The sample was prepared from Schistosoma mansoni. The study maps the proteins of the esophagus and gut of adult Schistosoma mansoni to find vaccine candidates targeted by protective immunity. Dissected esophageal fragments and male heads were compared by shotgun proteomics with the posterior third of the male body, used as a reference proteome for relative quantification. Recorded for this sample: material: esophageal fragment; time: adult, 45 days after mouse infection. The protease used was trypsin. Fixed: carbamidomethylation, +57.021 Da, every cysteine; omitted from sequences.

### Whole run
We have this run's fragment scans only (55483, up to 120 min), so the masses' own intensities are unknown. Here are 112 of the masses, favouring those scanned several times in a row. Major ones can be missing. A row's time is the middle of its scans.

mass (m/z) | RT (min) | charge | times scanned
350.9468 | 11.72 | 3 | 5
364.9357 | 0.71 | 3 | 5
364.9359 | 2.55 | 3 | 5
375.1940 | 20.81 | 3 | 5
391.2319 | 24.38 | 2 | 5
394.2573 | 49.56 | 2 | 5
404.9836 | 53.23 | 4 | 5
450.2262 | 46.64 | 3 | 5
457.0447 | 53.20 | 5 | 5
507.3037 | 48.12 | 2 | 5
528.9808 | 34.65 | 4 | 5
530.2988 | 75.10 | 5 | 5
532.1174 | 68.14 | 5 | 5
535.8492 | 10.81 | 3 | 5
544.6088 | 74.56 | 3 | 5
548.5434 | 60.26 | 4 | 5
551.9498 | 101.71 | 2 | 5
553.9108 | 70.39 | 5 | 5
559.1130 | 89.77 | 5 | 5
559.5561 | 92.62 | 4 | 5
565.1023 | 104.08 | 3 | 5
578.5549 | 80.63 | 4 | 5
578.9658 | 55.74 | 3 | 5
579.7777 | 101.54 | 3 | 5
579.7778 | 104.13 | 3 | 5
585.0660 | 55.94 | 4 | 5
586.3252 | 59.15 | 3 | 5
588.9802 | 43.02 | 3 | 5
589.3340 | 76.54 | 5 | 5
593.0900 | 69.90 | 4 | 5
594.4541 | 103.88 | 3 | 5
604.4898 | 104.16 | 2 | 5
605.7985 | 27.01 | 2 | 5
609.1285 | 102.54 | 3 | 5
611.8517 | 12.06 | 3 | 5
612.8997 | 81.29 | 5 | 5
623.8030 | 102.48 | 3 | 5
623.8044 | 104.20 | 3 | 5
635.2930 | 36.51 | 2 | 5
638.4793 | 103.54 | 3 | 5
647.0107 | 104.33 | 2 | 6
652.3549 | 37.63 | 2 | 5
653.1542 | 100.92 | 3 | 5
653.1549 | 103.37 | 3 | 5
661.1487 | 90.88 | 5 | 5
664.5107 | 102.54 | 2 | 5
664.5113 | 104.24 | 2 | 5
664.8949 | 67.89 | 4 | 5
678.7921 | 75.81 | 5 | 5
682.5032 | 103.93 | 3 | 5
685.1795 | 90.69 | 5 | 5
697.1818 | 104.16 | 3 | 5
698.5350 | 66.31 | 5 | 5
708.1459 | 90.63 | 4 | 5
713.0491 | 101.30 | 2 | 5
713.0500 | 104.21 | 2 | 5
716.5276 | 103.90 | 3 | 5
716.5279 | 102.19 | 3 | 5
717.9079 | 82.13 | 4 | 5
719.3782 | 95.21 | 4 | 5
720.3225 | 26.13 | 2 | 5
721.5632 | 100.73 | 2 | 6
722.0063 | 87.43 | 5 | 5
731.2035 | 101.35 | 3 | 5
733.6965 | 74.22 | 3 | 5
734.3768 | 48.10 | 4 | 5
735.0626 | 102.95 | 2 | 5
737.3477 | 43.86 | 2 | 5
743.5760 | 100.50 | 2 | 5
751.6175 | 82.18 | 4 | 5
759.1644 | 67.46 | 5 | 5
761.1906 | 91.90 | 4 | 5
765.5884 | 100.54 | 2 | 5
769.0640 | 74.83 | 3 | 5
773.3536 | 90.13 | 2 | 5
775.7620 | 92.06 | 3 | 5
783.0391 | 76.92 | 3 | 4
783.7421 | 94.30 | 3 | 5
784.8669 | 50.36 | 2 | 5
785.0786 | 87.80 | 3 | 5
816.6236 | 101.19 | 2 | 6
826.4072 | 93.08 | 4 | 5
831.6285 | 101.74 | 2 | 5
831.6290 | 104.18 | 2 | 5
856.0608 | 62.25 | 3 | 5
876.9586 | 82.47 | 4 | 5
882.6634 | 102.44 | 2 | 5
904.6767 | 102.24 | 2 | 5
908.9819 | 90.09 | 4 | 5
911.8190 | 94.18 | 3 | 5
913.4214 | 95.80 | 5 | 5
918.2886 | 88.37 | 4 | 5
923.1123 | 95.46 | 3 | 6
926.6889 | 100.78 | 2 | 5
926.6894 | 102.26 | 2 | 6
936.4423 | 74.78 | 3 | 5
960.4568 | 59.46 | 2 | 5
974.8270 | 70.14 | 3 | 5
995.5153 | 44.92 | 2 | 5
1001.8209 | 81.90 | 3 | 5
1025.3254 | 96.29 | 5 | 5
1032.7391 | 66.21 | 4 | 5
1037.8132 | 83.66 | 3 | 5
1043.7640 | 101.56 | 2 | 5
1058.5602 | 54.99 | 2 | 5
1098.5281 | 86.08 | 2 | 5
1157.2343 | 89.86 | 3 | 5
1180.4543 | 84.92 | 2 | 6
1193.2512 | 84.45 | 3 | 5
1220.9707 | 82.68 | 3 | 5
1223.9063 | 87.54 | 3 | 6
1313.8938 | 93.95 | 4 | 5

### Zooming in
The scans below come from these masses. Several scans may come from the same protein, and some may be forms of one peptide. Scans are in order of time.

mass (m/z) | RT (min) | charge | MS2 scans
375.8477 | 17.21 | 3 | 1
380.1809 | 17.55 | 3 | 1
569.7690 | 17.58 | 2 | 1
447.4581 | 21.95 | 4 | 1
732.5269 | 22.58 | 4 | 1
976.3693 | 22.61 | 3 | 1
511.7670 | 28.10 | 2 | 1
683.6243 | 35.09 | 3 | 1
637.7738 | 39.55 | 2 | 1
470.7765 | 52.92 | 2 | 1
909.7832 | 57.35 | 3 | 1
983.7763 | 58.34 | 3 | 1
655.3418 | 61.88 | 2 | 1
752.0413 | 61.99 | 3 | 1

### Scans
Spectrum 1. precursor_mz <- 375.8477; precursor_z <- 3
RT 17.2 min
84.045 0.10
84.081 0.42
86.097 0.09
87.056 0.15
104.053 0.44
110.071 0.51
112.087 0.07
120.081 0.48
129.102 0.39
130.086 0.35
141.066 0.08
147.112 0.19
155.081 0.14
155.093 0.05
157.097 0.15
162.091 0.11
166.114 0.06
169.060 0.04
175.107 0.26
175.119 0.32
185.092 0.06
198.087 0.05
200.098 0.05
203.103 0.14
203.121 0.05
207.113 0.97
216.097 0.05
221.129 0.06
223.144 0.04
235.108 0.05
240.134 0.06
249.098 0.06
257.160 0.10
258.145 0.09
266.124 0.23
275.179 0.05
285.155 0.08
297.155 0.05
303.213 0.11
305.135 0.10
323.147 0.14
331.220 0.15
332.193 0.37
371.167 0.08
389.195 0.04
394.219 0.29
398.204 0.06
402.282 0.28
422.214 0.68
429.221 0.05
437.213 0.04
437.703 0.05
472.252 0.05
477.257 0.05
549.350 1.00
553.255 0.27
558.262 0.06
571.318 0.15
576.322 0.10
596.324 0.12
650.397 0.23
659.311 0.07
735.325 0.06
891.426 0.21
Candidate sequences:
1) SFNTTEDRR [very high, 98%]
Source protein: C2H2-type domain-containing protein (A0A5K4F0M7)
Peak annotations:
immonium E-H2O 84.045
immonium N 87.056
immonium R-NH3 112.087
immonium F 120.081
y_2(2+) 166.114
y_1 175.119
a_2 207.113
b_2 235.108
y_2 331.220
y_6(2+) 389.195
y_3-NH3 429.221
y_7-H2O(2+) 437.213
y_7-NH3(2+) 437.703
y_4-NH3 558.262
y_5-NH3 659.311
y_7 891.426

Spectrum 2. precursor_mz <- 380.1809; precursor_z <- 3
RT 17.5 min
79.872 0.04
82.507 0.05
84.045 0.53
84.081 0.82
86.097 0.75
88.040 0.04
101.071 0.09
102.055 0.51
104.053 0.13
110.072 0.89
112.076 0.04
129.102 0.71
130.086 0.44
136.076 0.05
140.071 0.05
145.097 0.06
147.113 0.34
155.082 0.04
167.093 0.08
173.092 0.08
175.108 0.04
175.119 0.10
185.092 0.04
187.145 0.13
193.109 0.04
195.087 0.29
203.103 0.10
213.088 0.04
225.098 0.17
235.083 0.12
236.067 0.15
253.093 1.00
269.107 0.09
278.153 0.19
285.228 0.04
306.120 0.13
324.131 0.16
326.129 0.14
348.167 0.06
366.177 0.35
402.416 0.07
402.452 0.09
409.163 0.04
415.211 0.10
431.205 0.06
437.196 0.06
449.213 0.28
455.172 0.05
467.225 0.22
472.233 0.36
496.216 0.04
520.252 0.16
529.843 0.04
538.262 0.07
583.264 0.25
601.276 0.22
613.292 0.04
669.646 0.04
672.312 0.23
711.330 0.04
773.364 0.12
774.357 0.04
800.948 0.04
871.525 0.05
Candidate sequences:
1) DHITAEGHMK [very high, 99%]
Source protein: C2H2-type domain-containing protein (A0A5K4F0M7)
Peak annotations:
immonium E-H2O 84.045
immonium K-NH3 84.081
immonium L/I 86.097
a_1 88.040
immonium E 102.055
immonium M 104.053
immonium H 110.072
y_1-H2O 129.102
y_1-NH3 130.086
internal TA-CO 145.097
y_1 147.113
internal TA-H2O 155.082
internal GH-CO 167.093
internal TA 173.092
internal GH 195.087
a_2 225.098
b_2-H2O 235.083
b_2 253.093
internal HM 269.107
y_2 278.153
internal EGH-H2O 306.120
internal EGH 324.131
internal GHM 326.129
b_3-H2O 348.167
b_3 366.177
y_3 415.211
b_4-H2O 449.213
internal EGHM 455.172
b_4 467.225
y_4 472.233
b_5-H2O 520.252
b_5 538.262
y_5-H2O 583.264
y_5 601.276
y_6 672.312
y_7 773.364

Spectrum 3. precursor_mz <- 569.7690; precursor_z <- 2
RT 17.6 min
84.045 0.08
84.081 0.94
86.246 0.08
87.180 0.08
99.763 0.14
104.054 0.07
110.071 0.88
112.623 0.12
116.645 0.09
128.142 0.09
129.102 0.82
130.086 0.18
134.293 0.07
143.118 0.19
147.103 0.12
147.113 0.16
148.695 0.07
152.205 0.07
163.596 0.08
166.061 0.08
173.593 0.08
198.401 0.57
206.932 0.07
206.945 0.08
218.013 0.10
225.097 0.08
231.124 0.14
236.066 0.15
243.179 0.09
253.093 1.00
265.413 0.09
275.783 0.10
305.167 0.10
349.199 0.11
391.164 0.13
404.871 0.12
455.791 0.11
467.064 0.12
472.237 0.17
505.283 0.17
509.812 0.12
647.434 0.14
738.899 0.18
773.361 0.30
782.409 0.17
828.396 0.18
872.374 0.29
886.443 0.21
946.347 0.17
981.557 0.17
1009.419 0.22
The same neutral mass as scan 2, at another charge and at about the same time. The peaks in common include scan 2's b_2, y_1, y_4 and y_7.
Candidate sequences:
1) DHITAEGHMK [high, 90%]
Source protein: C2H2-type domain-containing protein (A0A5K4F0M7)
Peak annotations:
immonium E-H2O 84.045
immonium K-NH3 84.081
immonium M 104.054
immonium H 110.071
y_1-H2O 129.102
y_1-NH3 130.086
y_1 147.113
a_2 225.097
b_2 253.093
y_4 472.237
y_7 773.361
y_8 886.443

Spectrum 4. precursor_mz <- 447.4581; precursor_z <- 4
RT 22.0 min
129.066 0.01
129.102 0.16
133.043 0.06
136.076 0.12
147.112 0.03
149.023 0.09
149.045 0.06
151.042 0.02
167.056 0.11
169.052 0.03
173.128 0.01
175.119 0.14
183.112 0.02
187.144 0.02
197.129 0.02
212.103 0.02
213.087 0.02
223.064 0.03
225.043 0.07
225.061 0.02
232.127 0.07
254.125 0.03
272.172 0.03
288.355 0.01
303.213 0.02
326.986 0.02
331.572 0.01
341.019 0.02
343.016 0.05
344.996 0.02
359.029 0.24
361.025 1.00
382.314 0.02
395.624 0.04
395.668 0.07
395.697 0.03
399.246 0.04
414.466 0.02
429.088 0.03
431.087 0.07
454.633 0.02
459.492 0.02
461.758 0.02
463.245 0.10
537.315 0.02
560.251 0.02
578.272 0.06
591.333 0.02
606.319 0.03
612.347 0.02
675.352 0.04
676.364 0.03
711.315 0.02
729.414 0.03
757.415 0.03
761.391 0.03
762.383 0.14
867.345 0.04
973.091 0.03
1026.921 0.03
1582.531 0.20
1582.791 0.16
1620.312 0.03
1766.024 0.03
Candidate sequences:
1) NRKPNFYCEDCKR [very high, 99%]
Source protein: C2H2-type domain-containing protein (A0A5K4F0M7)
Peak annotations:
immonium C(cam) 133.043
immonium Y 136.076
y_1 175.119
y_3(2+) 232.127
b_2-NH3 254.125
y_2 303.213
b_3 399.246
y_3 463.245
y_4 578.272
a_6 729.414
b_6 757.415
y_6 867.345

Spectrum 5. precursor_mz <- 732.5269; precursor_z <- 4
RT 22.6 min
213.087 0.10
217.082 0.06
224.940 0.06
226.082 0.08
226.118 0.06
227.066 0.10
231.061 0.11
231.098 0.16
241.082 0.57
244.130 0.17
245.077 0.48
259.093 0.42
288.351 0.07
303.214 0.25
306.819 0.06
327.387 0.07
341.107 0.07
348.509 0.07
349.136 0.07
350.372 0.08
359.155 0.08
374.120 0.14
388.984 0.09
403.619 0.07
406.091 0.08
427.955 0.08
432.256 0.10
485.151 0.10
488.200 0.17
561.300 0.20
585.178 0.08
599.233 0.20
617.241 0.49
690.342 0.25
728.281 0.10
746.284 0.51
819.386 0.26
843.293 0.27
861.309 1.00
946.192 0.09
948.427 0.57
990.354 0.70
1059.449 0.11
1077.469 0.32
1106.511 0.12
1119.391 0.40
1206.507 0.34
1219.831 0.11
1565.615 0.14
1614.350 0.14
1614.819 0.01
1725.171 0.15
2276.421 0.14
Candidate sequences:
1) KDDEEEDEEENDDEEEEEEEERK [very high, 99%]
Source protein: C2H2-type domain-containing protein (A0A5K4F0M7)
Peak annotations:
internal DE-CO 217.082
b_2-H2O 226.118
internal DE-H2O 227.066
internal DD 231.061
internal EE-CO 231.098
internal EE-H2O 241.082
b_2 244.130
internal DE 245.077
internal EE 259.093
y_2 303.214
b_3 359.155
internal DEE 374.120
y_3 432.256
b_4 488.200
y_4 561.300
b_5-H2O 599.233
b_5 617.241
y_5 690.342
b_6 746.284
y_6 819.386
b_7-H2O 843.293
b_7 861.309
y_7 948.427
b_8 990.354
y_8-H2O 1059.449
y_8 1077.469
b_9 1119.391
y_9 1206.507
y_12 1565.615

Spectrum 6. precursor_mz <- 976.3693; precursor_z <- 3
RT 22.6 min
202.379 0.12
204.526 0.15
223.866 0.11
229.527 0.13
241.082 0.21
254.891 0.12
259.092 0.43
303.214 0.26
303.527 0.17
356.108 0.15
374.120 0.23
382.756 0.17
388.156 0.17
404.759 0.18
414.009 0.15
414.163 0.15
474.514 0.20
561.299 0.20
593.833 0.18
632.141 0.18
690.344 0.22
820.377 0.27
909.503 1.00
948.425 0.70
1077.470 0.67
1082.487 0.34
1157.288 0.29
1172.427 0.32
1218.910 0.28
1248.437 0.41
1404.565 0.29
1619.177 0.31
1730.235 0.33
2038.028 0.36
The same neutral mass as scan 5, in a different charge state and at about the same time. Shared peaks include scan 5's y_2, y_4, y_5, y_7 and y_8.
Candidate sequences:
1) KDDEEEDEEENDDEEEEEEEERK [high, 90%]
Source protein: C2H2-type domain-containing protein (A0A5K4F0M7)
Peak annotations:
y_2 303.214
internal DEE-H2O 356.108
internal DEE 374.120
y_4 561.299
y_5 690.344
y_7 948.425
y_8 1077.470
b_10 1248.437

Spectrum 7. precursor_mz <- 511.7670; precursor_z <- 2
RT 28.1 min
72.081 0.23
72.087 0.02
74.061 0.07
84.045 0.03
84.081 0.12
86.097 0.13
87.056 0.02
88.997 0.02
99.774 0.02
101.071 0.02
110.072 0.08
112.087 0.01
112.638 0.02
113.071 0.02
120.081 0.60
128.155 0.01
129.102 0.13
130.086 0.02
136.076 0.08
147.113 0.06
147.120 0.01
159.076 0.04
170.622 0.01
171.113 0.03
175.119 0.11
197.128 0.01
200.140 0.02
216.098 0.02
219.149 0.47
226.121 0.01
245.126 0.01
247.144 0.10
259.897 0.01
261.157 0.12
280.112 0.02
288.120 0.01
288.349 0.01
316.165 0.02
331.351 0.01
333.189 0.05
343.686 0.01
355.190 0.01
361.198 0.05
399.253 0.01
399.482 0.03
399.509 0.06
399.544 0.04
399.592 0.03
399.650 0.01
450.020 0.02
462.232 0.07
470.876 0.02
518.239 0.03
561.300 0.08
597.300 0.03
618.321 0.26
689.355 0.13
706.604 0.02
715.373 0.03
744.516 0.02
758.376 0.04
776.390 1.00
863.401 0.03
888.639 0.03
Candidate sequences:
1) FVSAGVEASR [very high, 99%]
Source protein: RNA helicase (A0A5K4EM09)
Peak annotations:
immonium V 72.081
immonium E-H2O 84.045
immonium R-NH3 112.087
immonium F 120.081
internal SA 159.076
y_1 175.119
internal SAG 216.098
a_2 219.149
y_2-NH3 245.126
b_2 247.144
internal EAS 288.120
b_3-H2O 316.165
y_3 333.189
b_5 462.232
b_6 561.300
y_6 618.321
y_7 689.355
y_8-H2O 758.376
y_8 776.390

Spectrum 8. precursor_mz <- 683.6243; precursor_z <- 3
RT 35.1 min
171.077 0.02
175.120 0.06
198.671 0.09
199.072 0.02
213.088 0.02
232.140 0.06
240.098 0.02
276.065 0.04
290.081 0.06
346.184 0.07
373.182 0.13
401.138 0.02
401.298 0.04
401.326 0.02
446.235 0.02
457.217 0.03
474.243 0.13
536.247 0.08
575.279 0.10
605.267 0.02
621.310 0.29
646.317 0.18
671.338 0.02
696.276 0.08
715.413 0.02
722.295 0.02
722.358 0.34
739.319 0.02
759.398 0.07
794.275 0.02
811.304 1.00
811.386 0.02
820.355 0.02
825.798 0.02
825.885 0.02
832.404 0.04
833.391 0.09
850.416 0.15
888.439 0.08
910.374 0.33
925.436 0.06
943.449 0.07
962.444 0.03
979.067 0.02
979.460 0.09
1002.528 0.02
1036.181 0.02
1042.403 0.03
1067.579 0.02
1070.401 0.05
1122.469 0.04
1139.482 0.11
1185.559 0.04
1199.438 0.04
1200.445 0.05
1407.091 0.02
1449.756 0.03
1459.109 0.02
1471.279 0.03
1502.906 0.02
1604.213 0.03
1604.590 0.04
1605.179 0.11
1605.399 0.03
Candidate sequences:
1) RTDYCDVCEQTFQNGR [very high, 99%]
Source protein: C2H2-type domain-containing protein (A0A5K4F0M7)
Peak annotations:
y_1 175.120
y_2 232.140
internal CD 276.065
internal CE 290.081
y_3 346.184
b_3 373.182
y_4-NH3 457.217
y_4 474.243
b_4 536.247
y_5 621.310
b_5 696.276
y_6 722.358
b_6-NH3 794.275
b_6 811.304
y_7-H2O 832.404
y_7-NH3 833.391
y_7 850.416
b_7 910.374
y_8 979.460
a_8 1042.403
b_8 1070.401
y_9-NH3 1122.469
y_9 1139.482
b_9 1199.438
b_9 13C 1200.445

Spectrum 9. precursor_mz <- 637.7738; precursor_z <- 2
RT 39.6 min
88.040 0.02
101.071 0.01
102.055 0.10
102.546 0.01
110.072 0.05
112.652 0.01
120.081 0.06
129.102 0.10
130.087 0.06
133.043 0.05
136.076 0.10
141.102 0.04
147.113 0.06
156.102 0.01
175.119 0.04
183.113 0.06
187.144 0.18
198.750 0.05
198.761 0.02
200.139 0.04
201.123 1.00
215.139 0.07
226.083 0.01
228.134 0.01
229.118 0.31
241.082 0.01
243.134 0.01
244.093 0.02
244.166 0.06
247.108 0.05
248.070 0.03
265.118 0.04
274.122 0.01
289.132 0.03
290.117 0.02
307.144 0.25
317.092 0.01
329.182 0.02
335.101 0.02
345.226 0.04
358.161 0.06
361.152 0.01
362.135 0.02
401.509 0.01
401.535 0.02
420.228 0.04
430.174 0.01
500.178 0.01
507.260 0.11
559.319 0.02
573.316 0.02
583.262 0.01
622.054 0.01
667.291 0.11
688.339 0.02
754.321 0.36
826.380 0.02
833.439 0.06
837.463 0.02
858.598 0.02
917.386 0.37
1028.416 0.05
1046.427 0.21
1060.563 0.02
Candidate sequences:
1) DLEYSCSLCK [very high, 99%]
Source protein: C2H2-type domain-containing protein (A0A5K4F0M7)
Peak annotations:
a_1 88.040
immonium E 102.055
y_1-H2O 129.102
y_1-NH3 130.087
immonium C(cam) 133.043
immonium Y 136.076
y_1 147.113
a_2 201.123
internal LE-CO 215.139
b_2 229.118
internal LE 243.134
internal SC 248.070
internal LC 274.122
y_2-H2O 289.132
y_2-NH3 290.117
y_2 307.144
internal SCS-H2O 317.092
internal SCS 335.101
b_3 358.161
internal CSL 361.152
y_3 420.228
y_4 507.260
y_5 667.291
y_6 754.321
y_7 917.386
y_8-H2O 1028.416
y_8 1046.427

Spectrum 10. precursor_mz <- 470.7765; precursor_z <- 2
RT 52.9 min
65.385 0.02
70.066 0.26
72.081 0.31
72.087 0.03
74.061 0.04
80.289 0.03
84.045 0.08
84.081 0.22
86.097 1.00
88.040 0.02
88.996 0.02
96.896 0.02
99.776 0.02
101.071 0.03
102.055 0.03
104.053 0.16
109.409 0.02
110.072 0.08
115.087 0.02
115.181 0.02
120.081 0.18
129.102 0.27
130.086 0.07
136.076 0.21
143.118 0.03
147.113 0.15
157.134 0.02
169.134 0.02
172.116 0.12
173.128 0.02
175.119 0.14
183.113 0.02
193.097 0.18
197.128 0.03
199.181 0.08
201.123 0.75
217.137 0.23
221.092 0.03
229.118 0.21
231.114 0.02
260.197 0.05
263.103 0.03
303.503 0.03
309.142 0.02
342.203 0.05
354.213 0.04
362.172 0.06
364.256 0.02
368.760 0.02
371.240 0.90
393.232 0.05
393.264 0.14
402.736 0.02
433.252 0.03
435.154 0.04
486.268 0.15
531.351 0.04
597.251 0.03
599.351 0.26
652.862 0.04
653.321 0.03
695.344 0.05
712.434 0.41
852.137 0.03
Candidate sequences:
1) DILLDPVR [very high, 99%]
Source protein: RNA helicase (A0A5K4EM09)
Peak annotations:
immonium P 70.066
immonium V 72.081
immonium L/I 86.097
a_1 88.040
internal PV-CO 169.134
y_1 175.119
internal PV 197.128
a_2 201.123
b_2 229.118
b_3 342.203
y_3-NH3 354.213
y_3 371.240
y_4 486.268
y_5 599.351
y_6 712.434

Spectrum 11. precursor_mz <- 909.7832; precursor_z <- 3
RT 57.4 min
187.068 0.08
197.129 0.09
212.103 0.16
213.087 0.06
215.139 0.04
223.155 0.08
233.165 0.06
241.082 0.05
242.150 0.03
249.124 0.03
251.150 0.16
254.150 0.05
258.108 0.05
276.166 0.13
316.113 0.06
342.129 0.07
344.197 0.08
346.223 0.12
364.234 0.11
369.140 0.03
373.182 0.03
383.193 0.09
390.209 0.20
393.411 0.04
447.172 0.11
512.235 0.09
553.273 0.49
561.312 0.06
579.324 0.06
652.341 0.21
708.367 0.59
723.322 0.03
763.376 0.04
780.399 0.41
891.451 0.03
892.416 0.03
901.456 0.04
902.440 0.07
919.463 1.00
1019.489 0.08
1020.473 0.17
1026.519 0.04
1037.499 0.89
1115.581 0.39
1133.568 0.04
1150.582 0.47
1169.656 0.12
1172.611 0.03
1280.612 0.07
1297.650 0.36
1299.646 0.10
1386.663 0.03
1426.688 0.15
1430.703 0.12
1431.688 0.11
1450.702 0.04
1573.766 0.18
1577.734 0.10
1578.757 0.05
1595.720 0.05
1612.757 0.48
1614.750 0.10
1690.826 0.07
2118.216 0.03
Candidate sequences:
1) HLISQEPNPVGEEFIQEQVYNTR [very high, 99%]
Source protein: C2H2-type domain-containing protein (A0A5K4F0M7)
Peak annotations:
internal PV 197.129
internal PN 212.103
a_2 223.155
internal IQ 242.150
b_2 251.150
internal PVG 254.150
internal QE 258.108
y_2 276.166
internal GEE 316.113
b_3-H2O 346.223
b_3 364.234
y_3-NH3 373.182
internal PVGE 383.193
y_3 390.209
internal PVGEE 512.235
y_4 553.273
b_5-H2O 561.312
b_5 579.324
y_5 652.341
b_6 708.367
y_6-NH3 763.376
y_6 780.399
y_7-NH3 892.416
b_8-H2O 901.456
b_8-NH3 902.440
b_8 919.463
y_8-H2O 1019.489
y_8-NH3 1020.473
y_8 1037.499
b_10 1115.581
y_9 1150.582
b_11 1172.611
y_10 1297.650
y_11 1426.688
y_13-NH3 1595.720
y_13 1612.757

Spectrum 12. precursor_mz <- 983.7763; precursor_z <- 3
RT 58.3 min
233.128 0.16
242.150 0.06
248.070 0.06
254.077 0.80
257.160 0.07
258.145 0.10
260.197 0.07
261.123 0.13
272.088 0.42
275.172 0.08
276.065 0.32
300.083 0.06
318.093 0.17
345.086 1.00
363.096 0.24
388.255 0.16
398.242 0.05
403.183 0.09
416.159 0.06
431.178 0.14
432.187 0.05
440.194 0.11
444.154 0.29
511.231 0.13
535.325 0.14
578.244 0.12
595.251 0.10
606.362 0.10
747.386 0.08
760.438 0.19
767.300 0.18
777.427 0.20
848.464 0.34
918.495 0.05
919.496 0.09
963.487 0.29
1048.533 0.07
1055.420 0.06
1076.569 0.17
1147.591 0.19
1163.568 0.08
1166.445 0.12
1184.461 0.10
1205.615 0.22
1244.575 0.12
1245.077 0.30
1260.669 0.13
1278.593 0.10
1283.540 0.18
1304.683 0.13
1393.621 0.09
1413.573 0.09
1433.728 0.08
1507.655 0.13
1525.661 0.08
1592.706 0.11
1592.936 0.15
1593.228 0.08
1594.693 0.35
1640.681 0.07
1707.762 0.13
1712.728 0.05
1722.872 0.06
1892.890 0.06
Candidate sequences:
1) DCSVPYGNYGDCKEVELDAGNAFLQK [very high, 99%]
Source protein: C2H2-type domain-containing protein (A0A5K4F0M7)
Peak annotations:
a_2 248.070
y_2-H2O 257.160
y_2-NH3 258.145
y_2 275.172
b_2 276.065
b_3-H2O 345.086
b_3 363.096
y_3 388.255
internal PYGN 432.187
b_4-H2O 444.154
y_4 535.325
internal PYGNY 595.251
y_5 606.362
y_7 777.427
y_8 848.464
y_9 963.487
y_10 1076.569
y_11 1205.615
y_22(2+) 1244.575
y_22(2+) 13C 1245.077
y_12 1304.683
y_13 1433.728
Apparently also in the isolation window: YPLSNDDDEFQNELIR (2+, m/z 984.45): b_2 261.123, y_7 919.496, y_9 1163.568, y_10 1278.593, y_11 1393.621, y_12 1507.655, y_13 1594.693

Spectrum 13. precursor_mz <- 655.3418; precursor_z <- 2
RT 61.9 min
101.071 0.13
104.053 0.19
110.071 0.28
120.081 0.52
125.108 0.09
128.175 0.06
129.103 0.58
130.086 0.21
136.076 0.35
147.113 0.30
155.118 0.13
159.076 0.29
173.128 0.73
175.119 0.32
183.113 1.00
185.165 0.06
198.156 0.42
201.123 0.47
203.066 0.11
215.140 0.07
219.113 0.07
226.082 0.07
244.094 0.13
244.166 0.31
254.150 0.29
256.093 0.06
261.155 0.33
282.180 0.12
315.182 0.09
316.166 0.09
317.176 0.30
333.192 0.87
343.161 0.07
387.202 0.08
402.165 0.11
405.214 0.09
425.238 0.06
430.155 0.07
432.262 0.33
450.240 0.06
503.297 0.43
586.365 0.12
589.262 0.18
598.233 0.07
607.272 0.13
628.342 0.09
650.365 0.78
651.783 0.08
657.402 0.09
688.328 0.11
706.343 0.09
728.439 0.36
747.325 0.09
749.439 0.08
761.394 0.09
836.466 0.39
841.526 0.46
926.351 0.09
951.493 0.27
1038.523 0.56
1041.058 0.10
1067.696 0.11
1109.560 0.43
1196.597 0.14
Candidate sequences:
1) LSASDSVFAVWK [very high, 99%]
Source protein: C2H2-type domain-containing protein (A0A5K4F0M7)
Peak annotations:
immonium F 120.081
y_1-H2O 129.103
y_1-NH3 130.086
y_1 147.113
internal SA 159.076
a_2 173.128
b_2-H2O 183.113
b_2 201.123
internal SD 203.066
internal FA 219.113
a_3 244.166
b_3-H2O 254.150
y_2-H2O 315.182
y_2-NH3 316.166
y_2 333.192
internal SVFA 405.214
y_3 432.262
y_4 503.297
y_5 650.365
y_6 749.439
y_7 836.466
y_8 951.493
y_9 1038.523
y_10 1109.560
y_11 1196.597

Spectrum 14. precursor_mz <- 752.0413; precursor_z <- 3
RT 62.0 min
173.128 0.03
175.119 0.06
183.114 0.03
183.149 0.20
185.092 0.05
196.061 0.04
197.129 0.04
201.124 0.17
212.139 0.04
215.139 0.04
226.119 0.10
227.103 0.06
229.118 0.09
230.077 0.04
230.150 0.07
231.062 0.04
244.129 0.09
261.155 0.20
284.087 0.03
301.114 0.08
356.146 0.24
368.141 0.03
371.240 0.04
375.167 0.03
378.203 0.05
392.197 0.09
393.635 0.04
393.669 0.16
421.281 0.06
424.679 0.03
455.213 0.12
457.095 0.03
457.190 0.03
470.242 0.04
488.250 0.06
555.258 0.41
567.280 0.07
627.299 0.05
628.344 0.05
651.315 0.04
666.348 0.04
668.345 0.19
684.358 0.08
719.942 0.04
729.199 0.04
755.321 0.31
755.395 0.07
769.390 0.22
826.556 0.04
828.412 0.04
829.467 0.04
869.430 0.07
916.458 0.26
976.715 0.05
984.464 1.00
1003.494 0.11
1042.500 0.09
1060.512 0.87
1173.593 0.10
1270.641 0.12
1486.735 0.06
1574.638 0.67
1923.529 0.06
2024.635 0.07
Candidate sequences:
1) KTPEEVANDPLGSFTLYMNK [very high, 99%]
Source protein: C2H2-type domain-containing protein (A0A5K4F0M7)
Peak annotations:
internal TL-H2O 197.129
internal EV-CO 201.124
b_2-H2O 212.139
internal TL 215.139
internal PE 227.103
internal EV 229.118
internal ND 230.077
b_2 230.150
y_2-NH3 244.129
y_2 261.155
internal AND 301.114
internal PEE 356.146
y_3-NH3 375.167
b_7(2+) 378.203
y_3 392.197
internal PEEV 455.213
internal TPEE 457.190
y_4 555.258
b_5-H2O 567.280
y_5-NH3 651.315
b_6-H2O 666.348
y_5 668.345
b_6 684.358
b_7 755.395
y_6 769.390
b_8 869.430
y_7 916.458
b_9 984.464
y_8 1003.494
y_9-H2O 1042.500
y_9 1060.512
y_10 1173.593
y_11 1270.641

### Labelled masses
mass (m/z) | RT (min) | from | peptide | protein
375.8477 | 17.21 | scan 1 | SFNTTEDRR | C2H2-type domain-containing protein (A0A5K4F0M7)
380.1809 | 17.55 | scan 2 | DHITAEGHMK | C2H2-type domain-containing protein (A0A5K4F0M7)
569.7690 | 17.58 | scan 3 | DHITAEGHMK | C2H2-type domain-containing protein (A0A5K4F0M7)
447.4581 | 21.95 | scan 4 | NRKPNFYCEDCKR | C2H2-type domain-containing protein (A0A5K4F0M7)
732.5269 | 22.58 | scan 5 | KDDEEEDEEENDDEEEEEEEERK | C2H2-type domain-containing protein (A0A5K4F0M7)
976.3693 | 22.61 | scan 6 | KDDEEEDEEENDDEEEEEEEERK | C2H2-type domain-containing protein (A0A5K4F0M7)
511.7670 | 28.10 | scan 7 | FVSAGVEASR | RNA helicase (A0A5K4EM09)
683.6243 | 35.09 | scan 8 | RTDYCDVCEQTFQNGR | C2H2-type domain-containing protein (A0A5K4F0M7)
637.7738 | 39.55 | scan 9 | DLEYSCSLCK | C2H2-type domain-containing protein (A0A5K4F0M7)
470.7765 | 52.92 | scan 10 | DILLDPVR | RNA helicase (A0A5K4EM09)
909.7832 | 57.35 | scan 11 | HLISQEPNPVGEEFIQEQVYNTR | C2H2-type domain-containing protein (A0A5K4F0M7)
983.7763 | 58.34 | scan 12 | DCSVPYGNYGDCKEVELDAGNAFLQK | C2H2-type domain-containing protein (A0A5K4F0M7)
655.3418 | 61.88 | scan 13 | LSASDSVFAVWK | C2H2-type domain-containing protein (A0A5K4F0M7)
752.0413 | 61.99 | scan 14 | KTPEEVANDPLGSFTLYMNK | C2H2-type domain-containing protein (A0A5K4F0M7)

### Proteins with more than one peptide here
- Scans 1, 2, 3, 4, 5, 6, 8, 9, 11, 12, 13 and 14: 10 peptides of C2H2-type domain-containing protein (A0A5K4F0M7). These scans cover residues 166-174, 190-202, 212-221, 241-256, 283-328, 334-366, 405-416 and 534-556 of its 582 residues.
- Scans 7 and 10: 2 peptides of RNA helicase (A0A5K4EM09). These scans cover residues 508-515 and 784-793 of its 853 residues.